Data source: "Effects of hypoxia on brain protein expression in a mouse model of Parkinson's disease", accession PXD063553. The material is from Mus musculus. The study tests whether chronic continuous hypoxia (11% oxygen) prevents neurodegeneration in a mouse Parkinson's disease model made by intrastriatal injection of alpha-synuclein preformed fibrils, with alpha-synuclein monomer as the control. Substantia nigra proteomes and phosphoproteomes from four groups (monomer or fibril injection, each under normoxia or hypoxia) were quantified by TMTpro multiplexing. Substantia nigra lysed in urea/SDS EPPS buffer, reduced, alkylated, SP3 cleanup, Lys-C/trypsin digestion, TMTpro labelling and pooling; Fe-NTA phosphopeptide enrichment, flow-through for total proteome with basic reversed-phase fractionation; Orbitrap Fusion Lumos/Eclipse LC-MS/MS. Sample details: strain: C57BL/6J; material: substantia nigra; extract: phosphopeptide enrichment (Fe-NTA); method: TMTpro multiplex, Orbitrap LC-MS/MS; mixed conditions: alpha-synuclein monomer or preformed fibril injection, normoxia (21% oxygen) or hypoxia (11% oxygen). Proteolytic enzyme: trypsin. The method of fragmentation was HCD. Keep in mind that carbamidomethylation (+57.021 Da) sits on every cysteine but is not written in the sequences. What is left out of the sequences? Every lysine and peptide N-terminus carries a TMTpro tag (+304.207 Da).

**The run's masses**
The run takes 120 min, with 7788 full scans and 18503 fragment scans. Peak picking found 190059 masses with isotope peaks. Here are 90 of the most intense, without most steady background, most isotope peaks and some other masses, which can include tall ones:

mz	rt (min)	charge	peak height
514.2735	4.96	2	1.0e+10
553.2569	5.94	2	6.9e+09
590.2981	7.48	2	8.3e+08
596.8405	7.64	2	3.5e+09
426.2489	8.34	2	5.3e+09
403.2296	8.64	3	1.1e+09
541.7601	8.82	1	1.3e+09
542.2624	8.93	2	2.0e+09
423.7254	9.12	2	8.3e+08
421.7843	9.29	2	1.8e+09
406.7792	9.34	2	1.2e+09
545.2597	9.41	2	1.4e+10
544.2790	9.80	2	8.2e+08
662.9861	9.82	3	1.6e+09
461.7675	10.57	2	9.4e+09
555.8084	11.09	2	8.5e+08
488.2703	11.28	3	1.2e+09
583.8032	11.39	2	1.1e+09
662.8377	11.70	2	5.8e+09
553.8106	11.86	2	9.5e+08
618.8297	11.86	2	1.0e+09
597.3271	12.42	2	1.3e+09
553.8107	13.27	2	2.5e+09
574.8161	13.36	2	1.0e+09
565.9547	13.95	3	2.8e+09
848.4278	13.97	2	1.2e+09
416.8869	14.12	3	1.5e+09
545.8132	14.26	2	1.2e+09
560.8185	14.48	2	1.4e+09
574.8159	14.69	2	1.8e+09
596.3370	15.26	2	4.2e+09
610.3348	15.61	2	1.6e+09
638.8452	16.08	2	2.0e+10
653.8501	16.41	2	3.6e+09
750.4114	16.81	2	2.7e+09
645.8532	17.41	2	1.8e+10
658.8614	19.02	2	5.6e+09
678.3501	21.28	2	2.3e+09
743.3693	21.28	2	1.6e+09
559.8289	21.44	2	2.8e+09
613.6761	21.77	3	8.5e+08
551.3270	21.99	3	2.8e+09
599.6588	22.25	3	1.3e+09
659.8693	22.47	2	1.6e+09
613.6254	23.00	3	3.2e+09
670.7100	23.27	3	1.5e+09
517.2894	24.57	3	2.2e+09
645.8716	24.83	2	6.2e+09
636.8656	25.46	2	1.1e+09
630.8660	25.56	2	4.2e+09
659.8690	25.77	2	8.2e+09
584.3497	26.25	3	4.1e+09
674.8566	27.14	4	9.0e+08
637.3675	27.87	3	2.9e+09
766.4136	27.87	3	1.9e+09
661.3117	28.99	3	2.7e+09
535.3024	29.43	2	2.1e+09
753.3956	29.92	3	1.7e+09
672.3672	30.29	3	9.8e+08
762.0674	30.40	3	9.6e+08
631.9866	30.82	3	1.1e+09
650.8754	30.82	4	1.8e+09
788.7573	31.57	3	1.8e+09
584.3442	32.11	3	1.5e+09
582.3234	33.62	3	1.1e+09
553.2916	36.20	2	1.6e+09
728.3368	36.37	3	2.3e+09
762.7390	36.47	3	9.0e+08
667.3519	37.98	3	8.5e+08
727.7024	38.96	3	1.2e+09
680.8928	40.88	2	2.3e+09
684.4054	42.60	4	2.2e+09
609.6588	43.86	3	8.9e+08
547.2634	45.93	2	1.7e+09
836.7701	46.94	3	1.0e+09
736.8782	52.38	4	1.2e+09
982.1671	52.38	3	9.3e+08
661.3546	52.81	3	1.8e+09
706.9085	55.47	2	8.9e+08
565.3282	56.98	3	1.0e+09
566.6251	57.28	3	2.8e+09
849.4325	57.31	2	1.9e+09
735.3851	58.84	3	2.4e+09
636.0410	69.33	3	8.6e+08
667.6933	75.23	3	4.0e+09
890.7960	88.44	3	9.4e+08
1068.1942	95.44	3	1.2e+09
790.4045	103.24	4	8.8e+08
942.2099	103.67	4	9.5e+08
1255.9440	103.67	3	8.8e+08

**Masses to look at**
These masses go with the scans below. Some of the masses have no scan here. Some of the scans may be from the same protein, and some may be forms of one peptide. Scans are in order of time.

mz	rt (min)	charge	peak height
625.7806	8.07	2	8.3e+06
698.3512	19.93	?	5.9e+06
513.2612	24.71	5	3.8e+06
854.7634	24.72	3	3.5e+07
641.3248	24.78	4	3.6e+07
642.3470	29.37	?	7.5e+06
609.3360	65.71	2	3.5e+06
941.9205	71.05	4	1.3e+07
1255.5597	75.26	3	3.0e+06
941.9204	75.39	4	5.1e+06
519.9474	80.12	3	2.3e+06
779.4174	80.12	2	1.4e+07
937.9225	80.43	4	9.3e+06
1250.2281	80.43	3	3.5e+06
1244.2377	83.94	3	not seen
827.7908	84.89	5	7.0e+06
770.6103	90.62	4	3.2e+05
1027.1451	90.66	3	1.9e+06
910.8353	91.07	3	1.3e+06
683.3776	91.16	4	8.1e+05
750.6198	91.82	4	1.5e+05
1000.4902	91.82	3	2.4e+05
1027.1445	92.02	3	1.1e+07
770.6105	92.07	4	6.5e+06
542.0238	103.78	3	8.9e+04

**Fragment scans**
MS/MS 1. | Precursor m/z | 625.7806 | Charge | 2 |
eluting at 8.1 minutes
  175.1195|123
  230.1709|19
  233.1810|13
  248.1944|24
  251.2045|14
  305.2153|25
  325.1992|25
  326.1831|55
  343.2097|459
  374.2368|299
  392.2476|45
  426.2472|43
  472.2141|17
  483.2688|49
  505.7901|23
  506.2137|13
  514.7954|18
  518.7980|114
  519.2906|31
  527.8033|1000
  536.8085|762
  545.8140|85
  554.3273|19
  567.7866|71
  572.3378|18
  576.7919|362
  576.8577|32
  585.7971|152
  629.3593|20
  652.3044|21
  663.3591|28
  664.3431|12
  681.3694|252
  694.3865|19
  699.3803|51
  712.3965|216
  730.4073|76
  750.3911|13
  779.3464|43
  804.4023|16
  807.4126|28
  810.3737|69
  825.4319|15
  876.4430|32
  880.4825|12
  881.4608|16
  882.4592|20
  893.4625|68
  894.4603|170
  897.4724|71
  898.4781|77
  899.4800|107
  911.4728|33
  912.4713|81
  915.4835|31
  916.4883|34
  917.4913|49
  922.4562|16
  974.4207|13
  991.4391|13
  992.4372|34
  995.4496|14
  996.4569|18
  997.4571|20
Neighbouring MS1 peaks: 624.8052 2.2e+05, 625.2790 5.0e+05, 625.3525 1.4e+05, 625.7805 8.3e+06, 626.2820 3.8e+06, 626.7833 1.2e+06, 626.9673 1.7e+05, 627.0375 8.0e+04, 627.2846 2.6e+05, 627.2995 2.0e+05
Matched peaks: 175.1195 = y1 +R; 343.2097 = y3 +PA; 779.3464 = y7; 472.2141 = b1 +S[Phospho]; 325.1992 = y3-H2O; 326.1831 = y3-NH3; 426.2472 = y4-H3PO4; 506.2137 = y4-H2O; 483.2688 = y5-H3PO4; 681.3694 = y7-H3PO4; 572.3378 = b3-H3PO4; 652.3044 = b3-H2O; 629.3593 = b4-H3PO4; 810.3737 = b5-H3PO4; 576.7919 = p-H3PO4²⁺; 305.2153 = tag ion
Likeliest peptide: S[Phospho]PTGT[Phospho]PAR, probability 99%
From: Transformer-2 protein homolog alpha (Tra2a, Q6PFR5)

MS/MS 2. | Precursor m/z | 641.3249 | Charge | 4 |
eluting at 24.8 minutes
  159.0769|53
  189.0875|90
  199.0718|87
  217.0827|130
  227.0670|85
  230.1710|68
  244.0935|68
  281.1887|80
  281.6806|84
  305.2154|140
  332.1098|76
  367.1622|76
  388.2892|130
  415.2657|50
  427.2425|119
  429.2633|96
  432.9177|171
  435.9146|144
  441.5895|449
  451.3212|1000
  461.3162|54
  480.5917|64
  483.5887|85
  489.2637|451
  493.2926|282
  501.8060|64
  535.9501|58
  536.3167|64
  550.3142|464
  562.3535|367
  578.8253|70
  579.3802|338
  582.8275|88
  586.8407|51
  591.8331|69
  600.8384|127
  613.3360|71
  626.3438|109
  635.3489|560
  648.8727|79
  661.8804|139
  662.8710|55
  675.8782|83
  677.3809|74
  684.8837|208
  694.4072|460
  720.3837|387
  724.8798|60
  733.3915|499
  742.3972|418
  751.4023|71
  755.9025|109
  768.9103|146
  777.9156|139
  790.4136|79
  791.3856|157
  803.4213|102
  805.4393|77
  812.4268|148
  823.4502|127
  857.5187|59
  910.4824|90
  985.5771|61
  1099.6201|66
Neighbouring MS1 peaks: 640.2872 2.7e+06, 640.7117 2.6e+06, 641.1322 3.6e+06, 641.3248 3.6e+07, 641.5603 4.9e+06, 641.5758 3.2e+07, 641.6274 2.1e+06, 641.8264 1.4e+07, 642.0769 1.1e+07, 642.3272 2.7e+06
Matched peaks: 451.3212 = y1 +K; 579.3802 = y2 +Q; 694.4072 = y3 +D; 823.4502 = y4 +E; 910.4824 = y5 +S; 461.3162 = b1 +R; 857.5187 = b5; 429.2633 = b5²⁺; 985.5771 = b6 +Q; 493.2926 = b6²⁺; 1099.6201 = b7 +N; 550.3142 = b7²⁺; 600.8384 = b8²⁺ +T; 791.3856 = b11²⁺ +S[Phospho]VD; 562.3535 = y2-NH3; 281.6806 = y2-NH3²⁺; 677.3809 = y3-NH3; 805.4393 = y4-H2O; 591.8331 = b8-H2O²⁺; 635.3489 = b9-H3PO4²⁺; 684.8837 = b10-H3PO4²⁺; 742.3972 = b11-H3PO4²⁺; 777.9156 = b12-H3PO4²⁺; 159.0769 = int(AS); 189.0875 = int(SE-CO); 199.0718 = int(SE-H2O); 217.0827 = int(SE); 244.0935 = int(DQ); 332.1098 = int(SED); 305.2154 = tag ion
Likeliest peptide: RPEAVQNTS[Phospho]VDASEDQK, probability 85%; alternatively RPEAVQNT[Phospho]SVDASEDQK, probability 10%
Positional isomers that this scan does not fully resolve.
From: cGMP-dependent 3',5'-cyclic phosphodiesterase (Pde2a, Q922S4)

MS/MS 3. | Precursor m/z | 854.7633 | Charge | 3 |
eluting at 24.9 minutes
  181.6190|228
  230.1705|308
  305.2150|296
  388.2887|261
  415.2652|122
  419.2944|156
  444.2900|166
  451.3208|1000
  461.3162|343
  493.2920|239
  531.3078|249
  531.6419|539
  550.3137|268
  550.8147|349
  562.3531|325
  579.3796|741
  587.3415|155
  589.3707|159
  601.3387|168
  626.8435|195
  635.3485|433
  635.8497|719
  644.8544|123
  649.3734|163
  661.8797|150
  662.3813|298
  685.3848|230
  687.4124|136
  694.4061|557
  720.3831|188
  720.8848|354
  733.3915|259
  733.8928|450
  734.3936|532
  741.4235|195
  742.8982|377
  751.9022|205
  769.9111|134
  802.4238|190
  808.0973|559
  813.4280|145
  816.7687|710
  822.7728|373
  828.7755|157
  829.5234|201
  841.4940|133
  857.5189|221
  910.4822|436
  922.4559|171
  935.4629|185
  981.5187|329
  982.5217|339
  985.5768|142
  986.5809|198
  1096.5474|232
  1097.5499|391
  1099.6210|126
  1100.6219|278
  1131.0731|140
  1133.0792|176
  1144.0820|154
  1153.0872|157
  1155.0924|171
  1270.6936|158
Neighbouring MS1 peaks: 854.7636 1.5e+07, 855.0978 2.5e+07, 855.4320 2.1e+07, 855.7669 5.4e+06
Same neutral mass as scan 2, at another charge and at about the same time. Recurring here: that scan's b6, b6²⁺, b7, b7²⁺, y1, y2, y3 and y5.
Matched peaks: 451.3208 = y1 +K; 579.3796 = y2 +Q; 694.4061 = y3 +D; 910.4822 = y5 +SE; 981.5187 = y6 +A; 1096.5474 = y7 +D; 461.3162 = b1 +R; 687.4124 = b3 +PE; 857.5189 = b5 +AV; 985.5768 = b6 +Q; 493.2920 = b6²⁺; 1099.6210 = b7 +N; 550.3137 = b7²⁺; 562.3531 = y2-NH3; 741.4235 = b4-NH3; 635.3485 = b9-H3PO4²⁺; 829.5234 = a5; 305.2150 = tag ion; 550.8147 = b7²⁺ M+1; 982.5217 = y6 M+1
Likeliest peptide: RPEAVQNTS[Phospho]VDASEDQK, probability 85%; alternatively RPEAVQNT[Phospho]SVDASEDQK, probability 10%
Positional isomers that this scan does not fully resolve.
From: cGMP-dependent 3',5'-cyclic phosphodiesterase (Pde2a, Q922S4)

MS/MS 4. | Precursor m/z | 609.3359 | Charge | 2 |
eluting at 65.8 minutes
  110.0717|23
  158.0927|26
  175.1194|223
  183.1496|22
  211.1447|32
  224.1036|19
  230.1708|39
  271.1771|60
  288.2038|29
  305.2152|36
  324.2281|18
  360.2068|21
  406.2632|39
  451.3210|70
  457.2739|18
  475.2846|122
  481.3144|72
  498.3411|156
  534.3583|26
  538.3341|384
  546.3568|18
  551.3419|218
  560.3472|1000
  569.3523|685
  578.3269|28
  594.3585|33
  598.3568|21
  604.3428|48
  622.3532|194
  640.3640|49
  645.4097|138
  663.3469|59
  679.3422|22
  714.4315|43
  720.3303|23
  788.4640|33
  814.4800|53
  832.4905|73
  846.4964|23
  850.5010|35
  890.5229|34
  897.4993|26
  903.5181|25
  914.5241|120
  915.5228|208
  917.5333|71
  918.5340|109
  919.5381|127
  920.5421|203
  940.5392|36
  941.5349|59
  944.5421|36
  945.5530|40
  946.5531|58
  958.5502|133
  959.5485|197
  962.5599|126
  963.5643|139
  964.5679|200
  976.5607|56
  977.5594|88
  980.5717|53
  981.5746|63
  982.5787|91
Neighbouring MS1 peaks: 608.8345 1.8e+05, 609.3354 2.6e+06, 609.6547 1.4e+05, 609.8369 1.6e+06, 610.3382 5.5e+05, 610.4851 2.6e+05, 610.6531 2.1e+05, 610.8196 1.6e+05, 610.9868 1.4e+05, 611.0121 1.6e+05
Matched peaks: 175.1194 = y1 +R; 288.2038 = y2 +I; 498.3411 = y4 +PL; 645.4097 = y5 +F; 406.2632 = b1 +T; 720.3303 = b3 +S[Phospho]F; 158.0927 = y1-NH3; 271.1771 = y2-NH3; 481.3144 = y4-NH3; 714.4315 = y6-H3PO4; 475.2846 = b2-H3PO4; 622.3532 = b3-H3PO4; 832.4905 = b5-H3PO4; 560.3472 = p-H3PO4²⁺; 324.2281 = int(PLI); 305.2152 = tag ion
Likeliest peptide: TS[Phospho]FPLIR, probability 99%
From: SUN domain-containing ossification factor (Suco, Q8C341)

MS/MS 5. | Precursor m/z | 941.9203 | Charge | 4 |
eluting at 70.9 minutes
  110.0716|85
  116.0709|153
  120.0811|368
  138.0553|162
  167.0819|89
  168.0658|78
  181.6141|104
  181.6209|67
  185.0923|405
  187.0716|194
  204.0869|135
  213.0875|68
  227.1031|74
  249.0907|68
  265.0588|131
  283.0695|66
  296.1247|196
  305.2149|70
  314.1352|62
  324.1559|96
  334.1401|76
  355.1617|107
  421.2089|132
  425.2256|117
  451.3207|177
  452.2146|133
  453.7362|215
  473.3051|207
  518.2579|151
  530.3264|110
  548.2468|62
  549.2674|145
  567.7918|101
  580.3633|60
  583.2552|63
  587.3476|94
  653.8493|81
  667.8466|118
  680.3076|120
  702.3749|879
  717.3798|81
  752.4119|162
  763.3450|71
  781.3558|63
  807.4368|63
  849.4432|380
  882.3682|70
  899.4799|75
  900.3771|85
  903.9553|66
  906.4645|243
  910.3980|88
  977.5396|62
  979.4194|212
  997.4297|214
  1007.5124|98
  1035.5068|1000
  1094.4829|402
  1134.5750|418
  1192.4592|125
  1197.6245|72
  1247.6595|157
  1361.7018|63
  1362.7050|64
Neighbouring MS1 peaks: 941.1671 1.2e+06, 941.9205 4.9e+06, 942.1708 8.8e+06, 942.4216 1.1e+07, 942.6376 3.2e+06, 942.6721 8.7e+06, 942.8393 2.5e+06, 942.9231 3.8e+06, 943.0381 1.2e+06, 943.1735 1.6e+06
Matched peaks: 116.0709 = y1 +P; 283.0695 = y2 +S[Phospho]; 1192.4592 = y10; 473.3051 = b2 +PA; 530.3264 = b3 +G; 587.3476 = b4 +G; 702.3749 = b5 +D; 849.4432 = b6 +F; 906.4645 = b7 +G; 1035.5068 = b8 +E; 1134.5750 = b9 +V; 1247.6595 = b10 +L; 1361.7018 = b11 +N; 185.0923 = y2-H3PO4; 265.0588 = y2-H2O; 314.1352 = y3-H3PO4; 900.3771 = y8-H3PO4; 997.4297 = y9-H3PO4; 1094.4829 = y10-H3PO4; 1007.5124 = a8; 187.0716 = int(GE); 227.1031 = int(EP); 249.0907 = int(TM[Oxidation]); 324.1559 = int(EPP); 334.1401 = int(FGE); 355.1617 = int(PEQ); 421.2089 = int(EPPP); 452.2146 = int(PPEQ); 549.2674 = int(PPPEQ); 583.2552 = int(PPEQM); 680.3076 = int(PPPEQM); 120.0811 = immonium F; 305.2149 = tag ion; 1362.7050 = b11 M+1
Likeliest peptide: PAGGDFGEVLNSTANATSTM[Oxidation]TTEPPPEQMTES[Phospho]P, probability 98%
From: Tumor protein D52 (Tpd52, Q62393)

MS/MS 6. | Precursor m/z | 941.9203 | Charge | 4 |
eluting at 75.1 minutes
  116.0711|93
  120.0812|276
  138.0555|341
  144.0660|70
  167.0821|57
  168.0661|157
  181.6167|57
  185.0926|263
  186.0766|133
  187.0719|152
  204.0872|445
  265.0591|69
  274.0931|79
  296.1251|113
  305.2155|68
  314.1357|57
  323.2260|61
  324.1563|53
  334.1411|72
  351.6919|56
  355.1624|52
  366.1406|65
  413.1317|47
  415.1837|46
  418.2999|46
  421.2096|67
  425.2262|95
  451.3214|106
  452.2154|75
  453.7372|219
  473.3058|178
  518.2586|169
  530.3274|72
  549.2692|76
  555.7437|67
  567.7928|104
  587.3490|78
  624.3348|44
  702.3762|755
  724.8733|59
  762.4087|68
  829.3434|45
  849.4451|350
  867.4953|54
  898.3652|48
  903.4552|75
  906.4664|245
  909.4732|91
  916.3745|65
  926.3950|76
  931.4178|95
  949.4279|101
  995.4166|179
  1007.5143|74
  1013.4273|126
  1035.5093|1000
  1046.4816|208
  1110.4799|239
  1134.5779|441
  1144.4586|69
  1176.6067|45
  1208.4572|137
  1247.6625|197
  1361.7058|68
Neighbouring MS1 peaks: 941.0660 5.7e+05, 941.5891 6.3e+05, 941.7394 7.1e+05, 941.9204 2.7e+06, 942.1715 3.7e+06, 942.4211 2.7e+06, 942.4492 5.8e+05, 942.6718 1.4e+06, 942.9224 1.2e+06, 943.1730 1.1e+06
Same precursor as scan 5, but 4 min later. A modification may sit on another residue here, which would move the fragments between the two sites. The peaks in common include scan 5's b5, b6, b7, b8, b9, b10, b11 and y1.
Matched peaks: 116.0711 = y1 +P; 1208.4572 = y10; 473.3058 = b2 +PA; 530.3274 = b3 +G; 587.3490 = b4 +G; 702.3762 = b5 +D; 849.4451 = b6 +F; 906.4664 = b7 +G; 1035.5093 = b8 +E; 1134.5779 = b9 +V; 1247.6625 = b10 +L; 1361.7058 = b11 +N; 185.0926 = y2-H3PO4; 265.0591 = y2-H2O; 314.1357 = y3-H3PO4; 415.1837 = y4-H3PO4; 916.3745 = y8-H3PO4; 1013.4273 = y9-H3PO4; 1110.4799 = y10-H3PO4; 1144.4586 = y10-CH4SO; 1007.5143 = a8; 187.0719 = int(GE); 324.1563 = int(EPP); 334.1411 = int(FGE); 355.1624 = int(PEQ); 421.2096 = int(EPPP); 452.2154 = int(PPEQ); 549.2692 = int(PPPEQ); 120.0812 = immonium F; 305.2155 = tag ion
Likeliest peptide: PAGGDFGEVLNSTANATSTMTTEPPPEQM[Oxidation]TES[Phospho]P, probability 90%; alternatively PAGGDFGEVLNSTANATSTMTTEPPPEQM[Oxidation]T[Phospho]ESP, probability 5%
Positional isomers that this scan does not fully resolve.
From: Tumor protein D52 (Tpd52, Q62393)

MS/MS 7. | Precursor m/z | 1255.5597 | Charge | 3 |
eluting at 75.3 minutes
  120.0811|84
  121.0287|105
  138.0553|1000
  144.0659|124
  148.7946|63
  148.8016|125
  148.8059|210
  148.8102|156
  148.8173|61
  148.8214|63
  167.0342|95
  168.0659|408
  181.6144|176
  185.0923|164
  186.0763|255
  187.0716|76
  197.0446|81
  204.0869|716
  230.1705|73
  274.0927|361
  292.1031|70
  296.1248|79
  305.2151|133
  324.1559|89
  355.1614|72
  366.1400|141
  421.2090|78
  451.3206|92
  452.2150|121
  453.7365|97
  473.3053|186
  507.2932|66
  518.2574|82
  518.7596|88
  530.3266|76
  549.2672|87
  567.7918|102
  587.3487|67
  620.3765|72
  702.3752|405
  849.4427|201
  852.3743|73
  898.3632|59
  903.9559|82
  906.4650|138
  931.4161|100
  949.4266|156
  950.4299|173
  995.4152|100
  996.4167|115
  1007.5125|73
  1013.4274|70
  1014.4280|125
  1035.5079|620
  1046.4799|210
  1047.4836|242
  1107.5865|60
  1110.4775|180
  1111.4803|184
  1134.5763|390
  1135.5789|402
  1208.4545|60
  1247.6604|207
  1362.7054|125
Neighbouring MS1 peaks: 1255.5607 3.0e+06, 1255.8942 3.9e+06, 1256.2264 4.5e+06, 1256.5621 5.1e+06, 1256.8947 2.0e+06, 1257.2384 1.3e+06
The same neutral mass as scan 5, at another charge, but 4 min later. A modification may sit on another residue here, which would move the fragments between the two sites. Shared peaks include scan 5's b3, b4, b5, b6, b7, b8, b9 and b10.
Matched peaks: 1208.4545 = y10; 473.3053 = b2 +PA; 530.3266 = b3 +G; 587.3487 = b4 +G; 702.3752 = b5 +D; 849.4427 = b6 +F; 906.4650 = b7 +G; 1035.5079 = b8 +E; 1134.5763 = b9 +V; 1247.6604 = b10 +L; 185.0923 = y2-H3PO4; 1013.4274 = y9-H3PO4; 1110.4775 = y10-H3PO4; 1007.5125 = a8; 324.1559 = int(EPP); 355.1614 = int(PEQ); 421.2090 = int(EPPP); 452.2150 = int(PPEQ); 549.2672 = int(PPPEQ); 120.0811 = immonium F; 305.2151 = tag ion; 1111.4803 = y10-H3PO4 M+1; 1135.5789 = b9 M+1
Likeliest peptide: PAGGDFGEVLNSTANATSTMTTEPPPEQM[Oxidation]TES[Phospho]P, probability 55%; alternatively PAGGDFGEVLNSTANATSTMTTEPPPEQM[Oxidation]T[Phospho]ESP, probability 15%; alternatively PAGGDFGEVLNSTANATS[Phospho]TMTTEPPPEQM[Oxidation]TESP, probability 5%; alternatively anything else, probability 25%
Positional isomers that this scan does not fully resolve.
From: Tumor protein D52 (Tpd52, Q62393), if the peptide is right

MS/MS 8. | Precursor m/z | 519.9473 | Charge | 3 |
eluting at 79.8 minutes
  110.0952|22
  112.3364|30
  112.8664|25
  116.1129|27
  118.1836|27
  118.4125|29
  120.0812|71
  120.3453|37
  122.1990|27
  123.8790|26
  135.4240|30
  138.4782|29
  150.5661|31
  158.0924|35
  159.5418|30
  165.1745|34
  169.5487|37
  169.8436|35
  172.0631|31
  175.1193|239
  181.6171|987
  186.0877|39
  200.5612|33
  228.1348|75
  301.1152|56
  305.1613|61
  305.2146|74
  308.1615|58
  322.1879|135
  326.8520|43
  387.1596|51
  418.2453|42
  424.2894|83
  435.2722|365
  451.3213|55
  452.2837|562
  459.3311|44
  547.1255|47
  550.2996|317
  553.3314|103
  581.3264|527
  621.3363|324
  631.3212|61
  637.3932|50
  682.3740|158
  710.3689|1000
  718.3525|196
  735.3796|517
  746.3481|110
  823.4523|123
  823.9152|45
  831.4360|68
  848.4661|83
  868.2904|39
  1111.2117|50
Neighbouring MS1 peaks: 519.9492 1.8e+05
Matched peaks: 175.1193 = y1 +R; 322.1879 = y2 +F; 435.2722 = y3 +L; 550.2996 = y4 +D; 621.3363 = y5 +A; 735.3796 = y6 +N; 848.4661 = y7 +L; 452.2837 = b1 +F; 581.3264 = b2 +E; 710.3689 = b3 +E; 823.4523 = b4 +L; 158.0924 = y1-NH3; 305.1613 = y2-NH3; 418.2453 = y3-NH3; 718.3525 = y6-NH3; 831.4360 = y7-NH3; 424.2894 = a1; 553.3314 = a2; 682.3740 = a3; 186.0877 = int(NA); 228.1348 = int(LN); 301.1152 = int(NAD); 120.0812 = immonium F; 305.2146 = tag ion
Likeliest peptide: FEELNADLFR, probability 99%
From: Heat shock cognate 71 kDa protein (Hspa8, P63017) (or a close relative)

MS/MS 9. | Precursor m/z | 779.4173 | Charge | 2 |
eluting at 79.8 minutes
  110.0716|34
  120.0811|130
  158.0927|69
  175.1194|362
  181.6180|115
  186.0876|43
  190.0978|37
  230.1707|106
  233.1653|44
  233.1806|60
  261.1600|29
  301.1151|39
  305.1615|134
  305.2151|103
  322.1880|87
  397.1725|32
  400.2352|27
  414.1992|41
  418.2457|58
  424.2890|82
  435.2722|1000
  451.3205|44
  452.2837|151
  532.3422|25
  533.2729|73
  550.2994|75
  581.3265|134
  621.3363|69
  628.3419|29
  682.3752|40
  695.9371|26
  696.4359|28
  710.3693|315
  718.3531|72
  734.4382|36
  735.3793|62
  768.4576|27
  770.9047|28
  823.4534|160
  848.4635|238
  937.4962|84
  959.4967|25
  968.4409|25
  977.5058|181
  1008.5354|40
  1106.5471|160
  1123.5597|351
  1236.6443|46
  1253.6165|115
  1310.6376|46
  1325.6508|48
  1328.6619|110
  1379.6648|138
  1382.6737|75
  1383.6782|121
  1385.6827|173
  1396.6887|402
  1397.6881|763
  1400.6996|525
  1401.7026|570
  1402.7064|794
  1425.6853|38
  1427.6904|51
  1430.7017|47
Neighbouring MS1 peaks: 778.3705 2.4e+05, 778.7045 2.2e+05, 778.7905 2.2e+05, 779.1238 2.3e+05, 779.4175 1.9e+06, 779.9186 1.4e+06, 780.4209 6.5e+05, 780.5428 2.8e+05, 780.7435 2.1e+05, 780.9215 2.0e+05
Same neutral mass as scan 8, at another charge and at about the same time. Shared peaks include scan 8's b4, y1, y2, y3, y4, y5, y6 and y7.
Matched peaks: 175.1194 = y1 +R; 322.1880 = y2 +F; 435.2722 = y3 +L; 550.2994 = y4 +D; 621.3363 = y5 +A; 735.3793 = y6 +N; 848.4635 = y7 +L; 977.5058 = y8 +E; 1106.5471 = y9 +E; 452.2837 = b1 +F; 581.3265 = b2 +E; 710.3693 = b3 +E; 823.4534 = b4 +L; 937.4962 = b5 +N; 1008.5354 = b6 +A; 1123.5597 = b7 +D; 1236.6443 = b8 +L; 158.0927 = y1-NH3; 305.1615 = y2-NH3; 418.2457 = y3-NH3; 533.2729 = y4-NH3; 718.3531 = y6-NH3; 959.4967 = y8-H2O; 424.2890 = a1; 682.3752 = a3; 770.9047 = p-NH3²⁺; 186.0876 = int(NA); 233.1653 = int(LF-CO); 261.1600 = int(LF); 301.1151 = int(NAD); 414.1992 = int(LNAD); 120.0811 = immonium F; 305.2151 = tag ion
Likeliest peptide: FEELNADLFR, probability 99%
From: Heat shock cognate 71 kDa protein (Hspa8, P63017) (or a close relative)

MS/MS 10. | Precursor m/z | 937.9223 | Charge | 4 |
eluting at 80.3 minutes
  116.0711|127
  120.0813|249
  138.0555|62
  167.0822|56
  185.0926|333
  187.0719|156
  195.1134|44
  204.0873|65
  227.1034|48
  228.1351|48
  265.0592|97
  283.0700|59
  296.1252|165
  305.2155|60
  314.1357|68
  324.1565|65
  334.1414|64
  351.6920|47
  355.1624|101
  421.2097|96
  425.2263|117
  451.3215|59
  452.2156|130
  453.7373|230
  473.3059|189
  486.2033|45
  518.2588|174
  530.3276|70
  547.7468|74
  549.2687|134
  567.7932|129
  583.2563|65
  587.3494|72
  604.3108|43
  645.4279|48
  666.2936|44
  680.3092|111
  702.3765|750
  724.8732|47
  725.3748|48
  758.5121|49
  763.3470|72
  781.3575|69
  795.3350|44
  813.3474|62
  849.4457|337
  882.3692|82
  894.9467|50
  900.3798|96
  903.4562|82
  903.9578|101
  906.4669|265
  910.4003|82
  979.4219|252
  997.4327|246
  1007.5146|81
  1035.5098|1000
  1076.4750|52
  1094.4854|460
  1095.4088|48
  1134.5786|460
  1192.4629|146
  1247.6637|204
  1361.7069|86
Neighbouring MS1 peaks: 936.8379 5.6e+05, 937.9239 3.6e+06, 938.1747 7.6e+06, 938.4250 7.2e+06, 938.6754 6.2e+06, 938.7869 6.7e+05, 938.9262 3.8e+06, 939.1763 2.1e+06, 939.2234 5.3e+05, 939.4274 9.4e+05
Against scan 5, the neutral mass is about 15.99 Da lighter. Shared peaks include that scan's b7, b8, b9, b10, b11, y1, y2 and y10.
Matched peaks: 116.0711 = y1 +P; 283.0700 = y2 +S[Phospho]; 1095.4088 = y9; 1192.4629 = y10 +P; 473.3059 = b2 +PA; 530.3276 = b3 +G; 587.3494 = b4 +G; 702.3765 = b5 +D; 849.4457 = b6 +F; 906.4669 = b7 +G; 1035.5098 = b8 +E; 1134.5786 = b9 +V; 1247.6637 = b10 +L; 1361.7069 = b11 +N; 185.0926 = y2-H3PO4; 265.0592 = y2-H2O; 314.1357 = y3-H3PO4; 900.3798 = y8-H3PO4; 997.4327 = y9-H3PO4; 1094.4854 = y10-H3PO4; 1007.5146 = a8; 187.0719 = int(GE); 195.1134 = int(PP); 227.1034 = int(EP); 228.1351 = int(LN); 324.1565 = int(EPP); 334.1414 = int(FGE); 355.1624 = int(PEQ); 421.2097 = int(EPPP); 452.2156 = int(PPEQ); 486.2033 = int(PEQM); 549.2687 = int(PPPEQ); 583.2563 = int(PPEQM); 680.3092 = int(PPPEQM); 120.0813 = immonium F; 305.2155 = tag ion
Likeliest peptide: PAGGDFGEVLNSTANATSTMTTEPPPEQMTES[Phospho]P, probability 98%
From: Tumor protein D52 (Tpd52, Q62393)

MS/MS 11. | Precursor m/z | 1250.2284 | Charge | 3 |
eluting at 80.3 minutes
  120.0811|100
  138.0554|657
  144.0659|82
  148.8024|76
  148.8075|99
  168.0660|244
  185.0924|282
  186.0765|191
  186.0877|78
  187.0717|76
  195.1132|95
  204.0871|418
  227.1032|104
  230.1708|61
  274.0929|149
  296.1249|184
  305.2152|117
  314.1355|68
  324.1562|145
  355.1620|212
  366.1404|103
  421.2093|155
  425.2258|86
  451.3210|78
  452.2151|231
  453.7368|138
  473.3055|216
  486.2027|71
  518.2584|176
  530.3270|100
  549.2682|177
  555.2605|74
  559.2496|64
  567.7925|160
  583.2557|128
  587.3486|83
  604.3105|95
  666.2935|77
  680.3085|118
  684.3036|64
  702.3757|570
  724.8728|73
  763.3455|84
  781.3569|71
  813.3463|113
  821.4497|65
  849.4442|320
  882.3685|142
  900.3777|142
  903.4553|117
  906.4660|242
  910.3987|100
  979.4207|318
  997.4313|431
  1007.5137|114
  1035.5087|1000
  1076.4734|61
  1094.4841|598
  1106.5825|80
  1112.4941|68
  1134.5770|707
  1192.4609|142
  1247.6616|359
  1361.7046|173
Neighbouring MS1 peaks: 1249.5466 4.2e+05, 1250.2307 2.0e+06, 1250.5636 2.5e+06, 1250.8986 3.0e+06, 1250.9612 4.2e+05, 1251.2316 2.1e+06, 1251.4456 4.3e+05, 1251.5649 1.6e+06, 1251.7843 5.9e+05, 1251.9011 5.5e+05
Same neutral mass as scan 10, at another charge and at about the same time. The peaks in common include that scan's b5, b6, b7, b8, b9, b10, b11 and y10.
Matched peaks: 1192.4609 = y10; 473.3055 = b2 +PA; 530.3270 = b3 +G; 587.3486 = b4 +G; 702.3757 = b5 +D; 849.4442 = b6 +F; 906.4660 = b7 +G; 1035.5087 = b8 +E; 1134.5770 = b9 +V; 1247.6616 = b10 +L; 1361.7046 = b11 +N; 185.0924 = y2-H3PO4; 314.1355 = y3-H3PO4; 900.3777 = y8-H3PO4; 997.4313 = y9-H3PO4; 1094.4841 = y10-H3PO4; 821.4497 = a6; 1007.5137 = a8; 1106.5825 = a9; 186.0877 = int(AN); 187.0717 = int(GE); 195.1132 = int(PP); 227.1032 = int(EP); 324.1562 = int(EPP); 355.1620 = int(PEQ); 421.2093 = int(EPPP); 452.2151 = int(PPEQ); 486.2027 = int(PEQM); 549.2682 = int(PPPEQ); 583.2557 = int(PPEQM); 680.3085 = int(PPPEQM); 684.3036 = int(PPEQMT); 120.0811 = immonium F; 305.2152 = tag ion
Likeliest peptide: PAGGDFGEVLNSTANATSTMTTEPPPEQMTES[Phospho]P, probability 60%; alternatively PAGGDFGEVLNSTANATSTMTTEPPPEQMT[Phospho]ESP, probability 25%
Positional isomers that this scan does not fully resolve.
From: Tumor protein D52 (Tpd52, Q62393)

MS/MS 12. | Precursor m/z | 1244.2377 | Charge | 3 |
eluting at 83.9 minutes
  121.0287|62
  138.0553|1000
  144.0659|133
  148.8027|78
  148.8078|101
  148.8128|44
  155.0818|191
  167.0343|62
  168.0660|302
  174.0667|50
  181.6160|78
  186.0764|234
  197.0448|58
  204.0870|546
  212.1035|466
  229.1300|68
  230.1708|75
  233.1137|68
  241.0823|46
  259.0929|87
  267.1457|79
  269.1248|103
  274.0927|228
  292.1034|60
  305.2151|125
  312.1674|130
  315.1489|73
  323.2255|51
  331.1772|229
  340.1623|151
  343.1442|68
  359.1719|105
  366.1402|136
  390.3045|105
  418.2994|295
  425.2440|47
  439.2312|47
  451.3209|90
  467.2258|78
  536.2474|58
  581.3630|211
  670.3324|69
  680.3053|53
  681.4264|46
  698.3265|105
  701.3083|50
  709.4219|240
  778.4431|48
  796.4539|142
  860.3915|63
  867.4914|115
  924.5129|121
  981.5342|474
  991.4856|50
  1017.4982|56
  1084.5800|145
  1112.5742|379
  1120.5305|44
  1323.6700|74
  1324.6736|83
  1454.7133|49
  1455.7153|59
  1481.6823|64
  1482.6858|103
Matched peaks: 233.1137 = y2 +VD; 418.2994 = b1 +L; 581.3630 = b2 +Y; 709.4219 = b3 +Q; 796.4539 = b4 +S; 867.4914 = b5 +A; 924.5129 = b6 +G; 981.5342 = b7 +G; 1112.5742 = b8 +M; 1323.6700 = b11 +PGG; 1454.7133 = b12 +M; 1481.6823 = y16-H3PO4; 778.4431 = b4-H2O; 390.3045 = a1; 681.4264 = a3; 1084.5800 = a8; 212.1035 = int(PGG); 269.1248 = int(PGGG); 340.1623 = int(PGGGA); 343.1442 = int(GGMP); 359.1719 = int(PGGF); 467.2258 = int(PPSGGA); 305.2151 = tag ion; 1324.6736 = b11 M+1; 1455.7153 = b12 M+1; 1482.6858 = y16-H3PO4 M+1
Likeliest peptide: LYQSAGGMPGGMPGGFPGGGAPPSGGASS[Phospho]GPTIEEVD, probability 35%; alternatively LYQSAGGMPGGMPGGFPGGGAPPSGGAS[Phospho]SGPTIEEVD, probability 25%; alternatively LYQSAGGMPGGMPGGFPGGGAPPS[Phospho]GGASSGPTIEEVD, probability 20%; alternatively LYQSAGGMPGGMPGGFPGGGAPPSGGASSGPT[Phospho]IEEVD, probability 10%
Positional isomers that this scan does not fully resolve.
From: Heat shock cognate 71 kDa protein (Hspa8, P63017)

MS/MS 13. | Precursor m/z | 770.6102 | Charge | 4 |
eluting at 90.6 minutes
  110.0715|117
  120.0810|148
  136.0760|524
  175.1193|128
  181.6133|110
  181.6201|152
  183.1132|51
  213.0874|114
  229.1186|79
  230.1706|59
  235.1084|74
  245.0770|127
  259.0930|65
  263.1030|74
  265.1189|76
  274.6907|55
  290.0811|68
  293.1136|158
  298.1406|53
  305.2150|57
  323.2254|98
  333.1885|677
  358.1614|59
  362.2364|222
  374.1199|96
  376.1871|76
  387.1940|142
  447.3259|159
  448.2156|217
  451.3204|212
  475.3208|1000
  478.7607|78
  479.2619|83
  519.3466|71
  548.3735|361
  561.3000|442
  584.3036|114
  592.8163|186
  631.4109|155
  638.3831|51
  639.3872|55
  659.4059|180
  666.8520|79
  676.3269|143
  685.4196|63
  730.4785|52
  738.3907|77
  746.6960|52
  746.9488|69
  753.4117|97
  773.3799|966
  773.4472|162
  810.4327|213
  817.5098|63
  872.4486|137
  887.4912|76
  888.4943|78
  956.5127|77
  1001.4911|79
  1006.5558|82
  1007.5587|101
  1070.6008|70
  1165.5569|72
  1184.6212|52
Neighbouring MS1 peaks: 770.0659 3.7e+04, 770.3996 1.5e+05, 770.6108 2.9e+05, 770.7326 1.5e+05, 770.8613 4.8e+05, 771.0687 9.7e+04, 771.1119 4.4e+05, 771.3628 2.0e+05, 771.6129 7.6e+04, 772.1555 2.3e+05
Matched peaks: 175.1193 = y1 +R; 333.1885 = y3 +GT; 448.2156 = y4 +D; 561.3000 = y5 +L; 676.3269 = y6 +D; 773.3799 = y7 +P; 387.1940 = y7²⁺; 872.4486 = y8 +V; 1001.4911 = y9 +E; 362.2364 = b1 +G; 475.3208 = b2 +L; 659.4059 = b4 +PS; 773.4472 = b5 +N; 887.4912 = b6 +N; 956.5127 = b7-H3PO4; 1184.6212 = b9-H3PO4; 447.3259 = a2; 631.4109 = a4; 213.0874 = int(PD); 229.1186 = int(LD); 235.1084 = int(DF-CO); 245.0770 = int(DE); 259.0930 = int(EE); 263.1030 = int(DF); 265.1189 = int(EY-CO); 293.1136 = int(EY); 358.1614 = int(LDE); 374.1199 = int(DEE); 376.1871 = int(LDF); 120.0810 = immonium F; 136.0760 = immonium Y; 305.2150 = tag ion; 888.4943 = b6 M+1
Likeliest peptide: GLPSNNS[Phospho]LDFLDEEYEVPDLDGTR, probability 99%
From: cGMP-dependent 3',5'-cyclic phosphodiesterase (Pde2a, Q922S4)

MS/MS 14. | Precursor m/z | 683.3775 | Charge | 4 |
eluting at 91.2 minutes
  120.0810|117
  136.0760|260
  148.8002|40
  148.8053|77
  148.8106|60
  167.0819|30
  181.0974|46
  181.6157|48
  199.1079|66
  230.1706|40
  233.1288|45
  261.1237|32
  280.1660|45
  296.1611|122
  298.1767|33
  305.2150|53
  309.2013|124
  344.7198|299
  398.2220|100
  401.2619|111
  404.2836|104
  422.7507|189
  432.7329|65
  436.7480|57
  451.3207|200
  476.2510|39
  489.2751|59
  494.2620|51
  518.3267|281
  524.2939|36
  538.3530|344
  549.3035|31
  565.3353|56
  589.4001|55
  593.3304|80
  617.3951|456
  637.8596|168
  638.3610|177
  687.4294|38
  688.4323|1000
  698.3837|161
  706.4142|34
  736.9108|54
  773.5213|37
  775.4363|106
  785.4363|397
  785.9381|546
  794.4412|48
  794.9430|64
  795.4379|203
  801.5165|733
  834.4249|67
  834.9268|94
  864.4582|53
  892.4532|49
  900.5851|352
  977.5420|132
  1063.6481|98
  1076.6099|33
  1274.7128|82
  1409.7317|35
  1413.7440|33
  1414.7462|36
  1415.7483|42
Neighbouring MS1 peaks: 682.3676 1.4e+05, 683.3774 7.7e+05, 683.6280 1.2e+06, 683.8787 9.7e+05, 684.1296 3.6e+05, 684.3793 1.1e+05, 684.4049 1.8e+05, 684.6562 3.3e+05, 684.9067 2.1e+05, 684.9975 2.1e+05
Matched peaks: 451.3207 = y1 +K; 538.3530 = y2 +S; 698.3837 = y3 +C; 795.4379 = y4 +P; 398.2220 = y4²⁺; 834.4249 = y12²⁺; 404.2836 = b1 +V; 518.3267 = b2 +N; 617.3951 = b3 +V; 688.4323 = b4 +A; 801.5165 = b5 +L; 900.5851 = b6 +V; 1063.6481 = b7 +Y; 864.4582 = y5-H3PO4; 432.7329 = y5-H3PO4²⁺; 977.5420 = y6-H3PO4; 489.2751 = y6-H3PO4²⁺; 1076.6099 = y7-H3PO4; 1274.7128 = y9-H3PO4; 637.8596 = y9-H3PO4²⁺; 736.9108 = y11-H3PO4²⁺; 785.4363 = y12-H3PO4²⁺; 589.4001 = a3; 773.5213 = a5; 181.0974 = int(PT-H2O); 199.1079 = int(PT); 233.1288 = int(YP-CO); 261.1237 = int(YP); 280.1660 = int(PTV-H2O); 296.1611 = int(PPT); 298.1767 = int(PTV); 494.2620 = int(PPTPT); 593.3304 = int(PPTPTV); 136.0760 = immonium Y; 305.2150 = tag ion; 638.3610 = y9-H3PO4²⁺ M+1; 785.9381 = y12-H3PO4²⁺ M+1; 834.9268 = y12²⁺ M+1
Likeliest peptide: VNVALVYPPTPTVIS[Phospho]PCSK, probability 99%
From: Malignant fibrous histiocytoma-amplified sequence 1 homolog (Mfhas1, Q3V1N1)

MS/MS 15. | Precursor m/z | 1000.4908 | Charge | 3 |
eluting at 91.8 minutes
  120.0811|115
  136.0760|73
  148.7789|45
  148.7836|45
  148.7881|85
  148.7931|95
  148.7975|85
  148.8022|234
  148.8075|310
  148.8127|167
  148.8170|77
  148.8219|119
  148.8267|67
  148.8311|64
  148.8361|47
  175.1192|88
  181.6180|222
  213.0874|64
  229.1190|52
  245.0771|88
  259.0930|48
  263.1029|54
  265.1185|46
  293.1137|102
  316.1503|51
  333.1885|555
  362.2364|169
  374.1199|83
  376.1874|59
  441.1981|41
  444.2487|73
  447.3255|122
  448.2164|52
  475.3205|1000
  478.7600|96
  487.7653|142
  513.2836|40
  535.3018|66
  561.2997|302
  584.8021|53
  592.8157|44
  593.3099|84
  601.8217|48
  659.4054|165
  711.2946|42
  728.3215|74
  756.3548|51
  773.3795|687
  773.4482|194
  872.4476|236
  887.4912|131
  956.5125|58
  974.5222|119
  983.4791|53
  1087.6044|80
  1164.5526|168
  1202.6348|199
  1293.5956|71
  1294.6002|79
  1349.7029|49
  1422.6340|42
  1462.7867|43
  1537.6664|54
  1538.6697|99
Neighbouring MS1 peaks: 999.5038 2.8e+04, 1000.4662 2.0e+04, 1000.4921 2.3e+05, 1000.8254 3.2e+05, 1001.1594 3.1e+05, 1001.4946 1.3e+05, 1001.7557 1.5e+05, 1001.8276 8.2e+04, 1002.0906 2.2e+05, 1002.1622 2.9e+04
Compared with scan 13, this peptide measures about 79.96 Da lighter. Recurring here: scan 13's b5, b6, y1, y3, y4, y5, y7 and y8.
Matched peaks: 175.1192 = y1 +R; 333.1885 = y3 +GT; 448.2164 = y4 +D; 561.2997 = y5 +L; 773.3795 = y7 +PD; 872.4476 = y8 +V; 1164.5526 = y10 +YE; 1293.5956 = y11 +E; 1422.6340 = y12 +E; 1537.6664 = y13 +D; 362.2364 = b1 +G; 475.3205 = b2 +L; 659.4054 = b4 +PS; 773.4482 = b5 +N; 887.4912 = b6 +N; 974.5222 = b7 +S; 1087.6044 = b8 +L; 1202.6348 = b9 +D; 1349.7029 = b10 +F; 1462.7867 = b11 +L; 756.3548 = y7-NH3; 983.4791 = y9-H2O; 956.5125 = b7-H2O; 447.3255 = a2; 213.0874 = int(PD); 229.1190 = int(LD); 245.0771 = int(DE); 259.0930 = int(EE); 263.1029 = int(DF); 265.1185 = int(EY-CO); 293.1137 = int(EY); 316.1503 = int(SLD); 374.1199 = int(DEE); 376.1874 = int(LDF); 441.1981 = int(EVPD); 120.0811 = immonium F; 136.0760 = immonium Y; 1294.6002 = y11 M+1; 1538.6697 = y13 M+1
Likeliest peptide: GLPSNNSLDFLDEEYEVPDLDGTR, probability 99%
From: cGMP-dependent 3',5'-cyclic phosphodiesterase (Pde2a, Q922S4)

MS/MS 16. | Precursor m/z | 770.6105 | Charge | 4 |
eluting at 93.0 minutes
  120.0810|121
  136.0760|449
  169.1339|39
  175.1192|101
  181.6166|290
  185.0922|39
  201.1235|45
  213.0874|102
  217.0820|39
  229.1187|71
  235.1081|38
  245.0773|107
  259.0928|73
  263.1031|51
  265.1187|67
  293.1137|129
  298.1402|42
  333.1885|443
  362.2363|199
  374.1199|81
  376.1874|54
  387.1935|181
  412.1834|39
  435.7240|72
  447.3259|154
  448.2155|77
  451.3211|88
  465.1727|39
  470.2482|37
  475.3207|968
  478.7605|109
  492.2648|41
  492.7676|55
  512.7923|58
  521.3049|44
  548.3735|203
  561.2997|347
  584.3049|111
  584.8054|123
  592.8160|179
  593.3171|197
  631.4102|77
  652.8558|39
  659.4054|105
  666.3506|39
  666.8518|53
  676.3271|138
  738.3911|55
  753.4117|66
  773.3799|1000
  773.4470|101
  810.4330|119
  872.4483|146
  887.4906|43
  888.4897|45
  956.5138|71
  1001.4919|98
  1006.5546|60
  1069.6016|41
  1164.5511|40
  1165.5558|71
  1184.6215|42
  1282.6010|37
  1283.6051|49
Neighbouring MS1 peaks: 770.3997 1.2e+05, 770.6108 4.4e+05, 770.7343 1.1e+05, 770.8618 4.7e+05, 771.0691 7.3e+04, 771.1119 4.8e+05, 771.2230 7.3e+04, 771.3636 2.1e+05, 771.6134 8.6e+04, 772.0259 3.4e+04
Same precursor as scan 13, but 2 min later. Shared peaks include that scan's y3, y4, y5, y6, y7, y7²⁺, y8 and y9.
Matched peaks: 175.1192 = y1 +R; 333.1885 = y3 +GT; 448.2155 = y4 +D; 561.2997 = y5 +L; 676.3271 = y6 +D; 773.3799 = y7 +P; 387.1935 = y7²⁺; 872.4483 = y8 +V; 1001.4919 = y9 +E; 1164.5511 = y10 +Y; 362.2363 = b1 +G; 475.3207 = b2 +L; 659.4054 = b4 +PS; 773.4470 = b5 +N; 887.4906 = b6 +N; 1282.6010 = b9 +S[Phospho]LD; 956.5138 = b7-H3PO4; 1069.6016 = b8-H3PO4; 1184.6215 = b9-H3PO4; 447.3259 = a2; 631.4102 = a4; 185.0922 = int(PS); 201.1235 = int(LD-CO); 213.0874 = int(PD); 217.0820 = int(DE-CO); 229.1187 = int(LD); 235.1081 = int(DF-CO); 245.0773 = int(DE); 259.0928 = int(EE); 263.1031 = int(DF); 265.1187 = int(EY-CO); 293.1137 = int(EY); 374.1199 = int(DEE); 376.1874 = int(LDF); 120.0810 = immonium F; 136.0760 = immonium Y; 888.4897 = b6 M+1; 1283.6051 = b9 M+1
Likeliest peptide: GLPSNNS[Phospho]LDFLDEEYEVPDLDGTR, probability 99%
From: cGMP-dependent 3',5'-cyclic phosphodiesterase (Pde2a, Q922S4)

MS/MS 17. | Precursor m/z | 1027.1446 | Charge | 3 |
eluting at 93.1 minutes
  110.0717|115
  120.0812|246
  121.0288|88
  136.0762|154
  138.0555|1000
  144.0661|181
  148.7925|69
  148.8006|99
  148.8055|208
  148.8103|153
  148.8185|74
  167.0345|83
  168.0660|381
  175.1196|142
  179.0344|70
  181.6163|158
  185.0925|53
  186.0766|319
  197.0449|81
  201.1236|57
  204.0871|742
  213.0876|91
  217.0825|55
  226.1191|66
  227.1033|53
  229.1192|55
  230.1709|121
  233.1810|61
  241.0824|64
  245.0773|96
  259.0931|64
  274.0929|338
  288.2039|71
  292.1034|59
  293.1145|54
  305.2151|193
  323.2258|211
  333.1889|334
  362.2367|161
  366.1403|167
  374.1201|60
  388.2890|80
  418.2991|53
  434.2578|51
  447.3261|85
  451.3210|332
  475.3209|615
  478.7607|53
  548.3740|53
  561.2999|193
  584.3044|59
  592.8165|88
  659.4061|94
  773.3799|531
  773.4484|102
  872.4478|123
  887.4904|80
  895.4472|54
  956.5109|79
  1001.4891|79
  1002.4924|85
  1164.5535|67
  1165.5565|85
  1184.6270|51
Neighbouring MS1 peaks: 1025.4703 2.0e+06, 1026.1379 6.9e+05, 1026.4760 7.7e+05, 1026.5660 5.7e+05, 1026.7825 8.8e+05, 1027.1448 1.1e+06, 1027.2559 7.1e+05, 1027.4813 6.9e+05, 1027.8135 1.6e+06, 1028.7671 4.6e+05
The same neutral mass as scan 13, at another charge, but 2 min later. Recurring here: scan 13's b5, b6, y1, y3, y5, y7, y8 and y9.
Matched peaks: 175.1196 = y1 +R; 333.1889 = y3 +GT; 561.2999 = y5 +LD; 773.3799 = y7 +PD; 872.4478 = y8 +V; 1001.4891 = y9 +E; 1164.5535 = y10 +Y; 362.2367 = b1 +G; 475.3209 = b2 +L; 659.4061 = b4 +PS; 773.4484 = b5 +N; 887.4904 = b6 +N; 956.5109 = b7-H3PO4; 1184.6270 = b9-H3PO4; 447.3261 = a2; 374.1201 = int(DEE); 120.0812 = immonium F; 136.0762 = immonium Y; 305.2151 = tag ion; 1002.4924 = y9 M+1; 1165.5565 = y10 M+1
Likeliest peptide: GLPSNNS[Phospho]LDFLDEEYEVPDLDGTR, probability 99%
From: cGMP-dependent 3',5'-cyclic phosphodiesterase (Pde2a, Q922S4)

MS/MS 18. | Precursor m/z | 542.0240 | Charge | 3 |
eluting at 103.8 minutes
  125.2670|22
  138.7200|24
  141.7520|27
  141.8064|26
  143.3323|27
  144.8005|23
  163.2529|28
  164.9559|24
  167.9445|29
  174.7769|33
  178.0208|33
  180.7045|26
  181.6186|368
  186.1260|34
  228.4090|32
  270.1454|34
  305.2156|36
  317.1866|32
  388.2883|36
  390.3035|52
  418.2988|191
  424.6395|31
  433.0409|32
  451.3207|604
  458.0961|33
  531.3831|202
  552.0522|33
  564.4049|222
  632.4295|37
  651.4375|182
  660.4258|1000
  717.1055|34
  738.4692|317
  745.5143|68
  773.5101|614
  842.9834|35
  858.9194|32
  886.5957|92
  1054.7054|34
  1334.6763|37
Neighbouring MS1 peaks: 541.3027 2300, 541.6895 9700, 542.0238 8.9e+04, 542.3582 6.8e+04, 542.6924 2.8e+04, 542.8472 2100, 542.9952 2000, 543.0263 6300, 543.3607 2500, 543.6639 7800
Matched peaks: 451.3207 = y1 +K; 564.4049 = y2 +L; 651.4375 = y3 +S; 738.4692 = y4 +S; 418.2988 = b1 +I; 531.3831 = b2 +L; 660.4258 = b3 +E; 773.5101 = b4 +I; 886.5957 = b5 +I; 390.3035 = a1; 632.4295 = a3; 745.5143 = a4; 305.2156 = tag ion
Likeliest peptide: ILEIISSLK, probability 99%
From: Beta-hexosaminidase subunit beta (Hexb, P20060)

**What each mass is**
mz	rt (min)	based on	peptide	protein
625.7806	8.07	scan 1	S[Phospho]PTGT[Phospho]PAR	Tra2a
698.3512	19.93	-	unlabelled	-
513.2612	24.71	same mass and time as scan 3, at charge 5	RPEAVQNTS[Phospho]VDASEDQK (site uncertain)	Pde2a
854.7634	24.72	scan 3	RPEAVQNTS[Phospho]VDASEDQK (site uncertain)	Pde2a
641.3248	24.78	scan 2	RPEAVQNTS[Phospho]VDASEDQK (site uncertain)	Pde2a
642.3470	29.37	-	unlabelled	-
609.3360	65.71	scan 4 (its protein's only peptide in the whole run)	TS[Phospho]FPLIR	Suco (rests on one peptide)
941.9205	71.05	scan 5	PAGGDFGEVLNSTANATSTM[Oxidation]TTEPPPEQMTES[Phospho]P	Tpd52
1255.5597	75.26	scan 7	PAGGDFGEVLNSTANATSTMTTEPPPEQM[Oxidation]TES[Phospho]P (uncertain)	Tpd52, if the peptide is right
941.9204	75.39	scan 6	PAGGDFGEVLNSTANATSTMTTEPPPEQM[Oxidation]TES[Phospho]P (site uncertain)	Tpd52
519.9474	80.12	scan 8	FEELNADLFR	Hspa8 (or a close relative)
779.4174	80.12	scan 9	FEELNADLFR	Hspa8 (or a close relative)
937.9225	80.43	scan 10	PAGGDFGEVLNSTANATSTMTTEPPPEQMTES[Phospho]P	Tpd52
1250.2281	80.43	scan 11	PAGGDFGEVLNSTANATSTMTTEPPPEQMTES[Phospho]P (site uncertain)	Tpd52
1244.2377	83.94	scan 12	LYQSAGGMPGGMPGGFPGGGAPPSGGASS[Phospho]GPTIEEVD (site uncertain)	Hspa8
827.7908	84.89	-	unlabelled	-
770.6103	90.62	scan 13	GLPSNNS[Phospho]LDFLDEEYEVPDLDGTR	Pde2a
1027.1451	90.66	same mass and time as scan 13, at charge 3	GLPSNNS[Phospho]LDFLDEEYEVPDLDGTR	Pde2a
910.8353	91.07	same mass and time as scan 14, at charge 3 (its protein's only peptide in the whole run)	VNVALVYPPTPTVIS[Phospho]PCSK	Mfhas1 (rests on one peptide)
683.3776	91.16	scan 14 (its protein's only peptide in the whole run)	VNVALVYPPTPTVIS[Phospho]PCSK	Mfhas1 (rests on one peptide)
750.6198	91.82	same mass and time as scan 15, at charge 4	GLPSNNSLDFLDEEYEVPDLDGTR	Pde2a
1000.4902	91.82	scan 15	GLPSNNSLDFLDEEYEVPDLDGTR	Pde2a
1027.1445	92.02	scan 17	GLPSNNS[Phospho]LDFLDEEYEVPDLDGTR	Pde2a
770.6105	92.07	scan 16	GLPSNNS[Phospho]LDFLDEEYEVPDLDGTR	Pde2a
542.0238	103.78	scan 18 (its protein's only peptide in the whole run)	ILEIISSLK	Hexb (rests on one peptide)

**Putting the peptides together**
- Scans 2, 3, 13, 15, 16 and 17: 2 peptides of cGMP-dependent 3',5'-cyclic phosphodiesterase (Pde2a, Q922S4). These scans cover residues 196-212 and 905-928 of its 939 residues.
- Scans 8, 9 and 12: 2 peptides of Heat shock cognate 71 kDa protein (Hspa8, P63017). These scans cover residues 302-311 and 610-646 of its 646 residues. 1 of the peptides could also come from a close relative.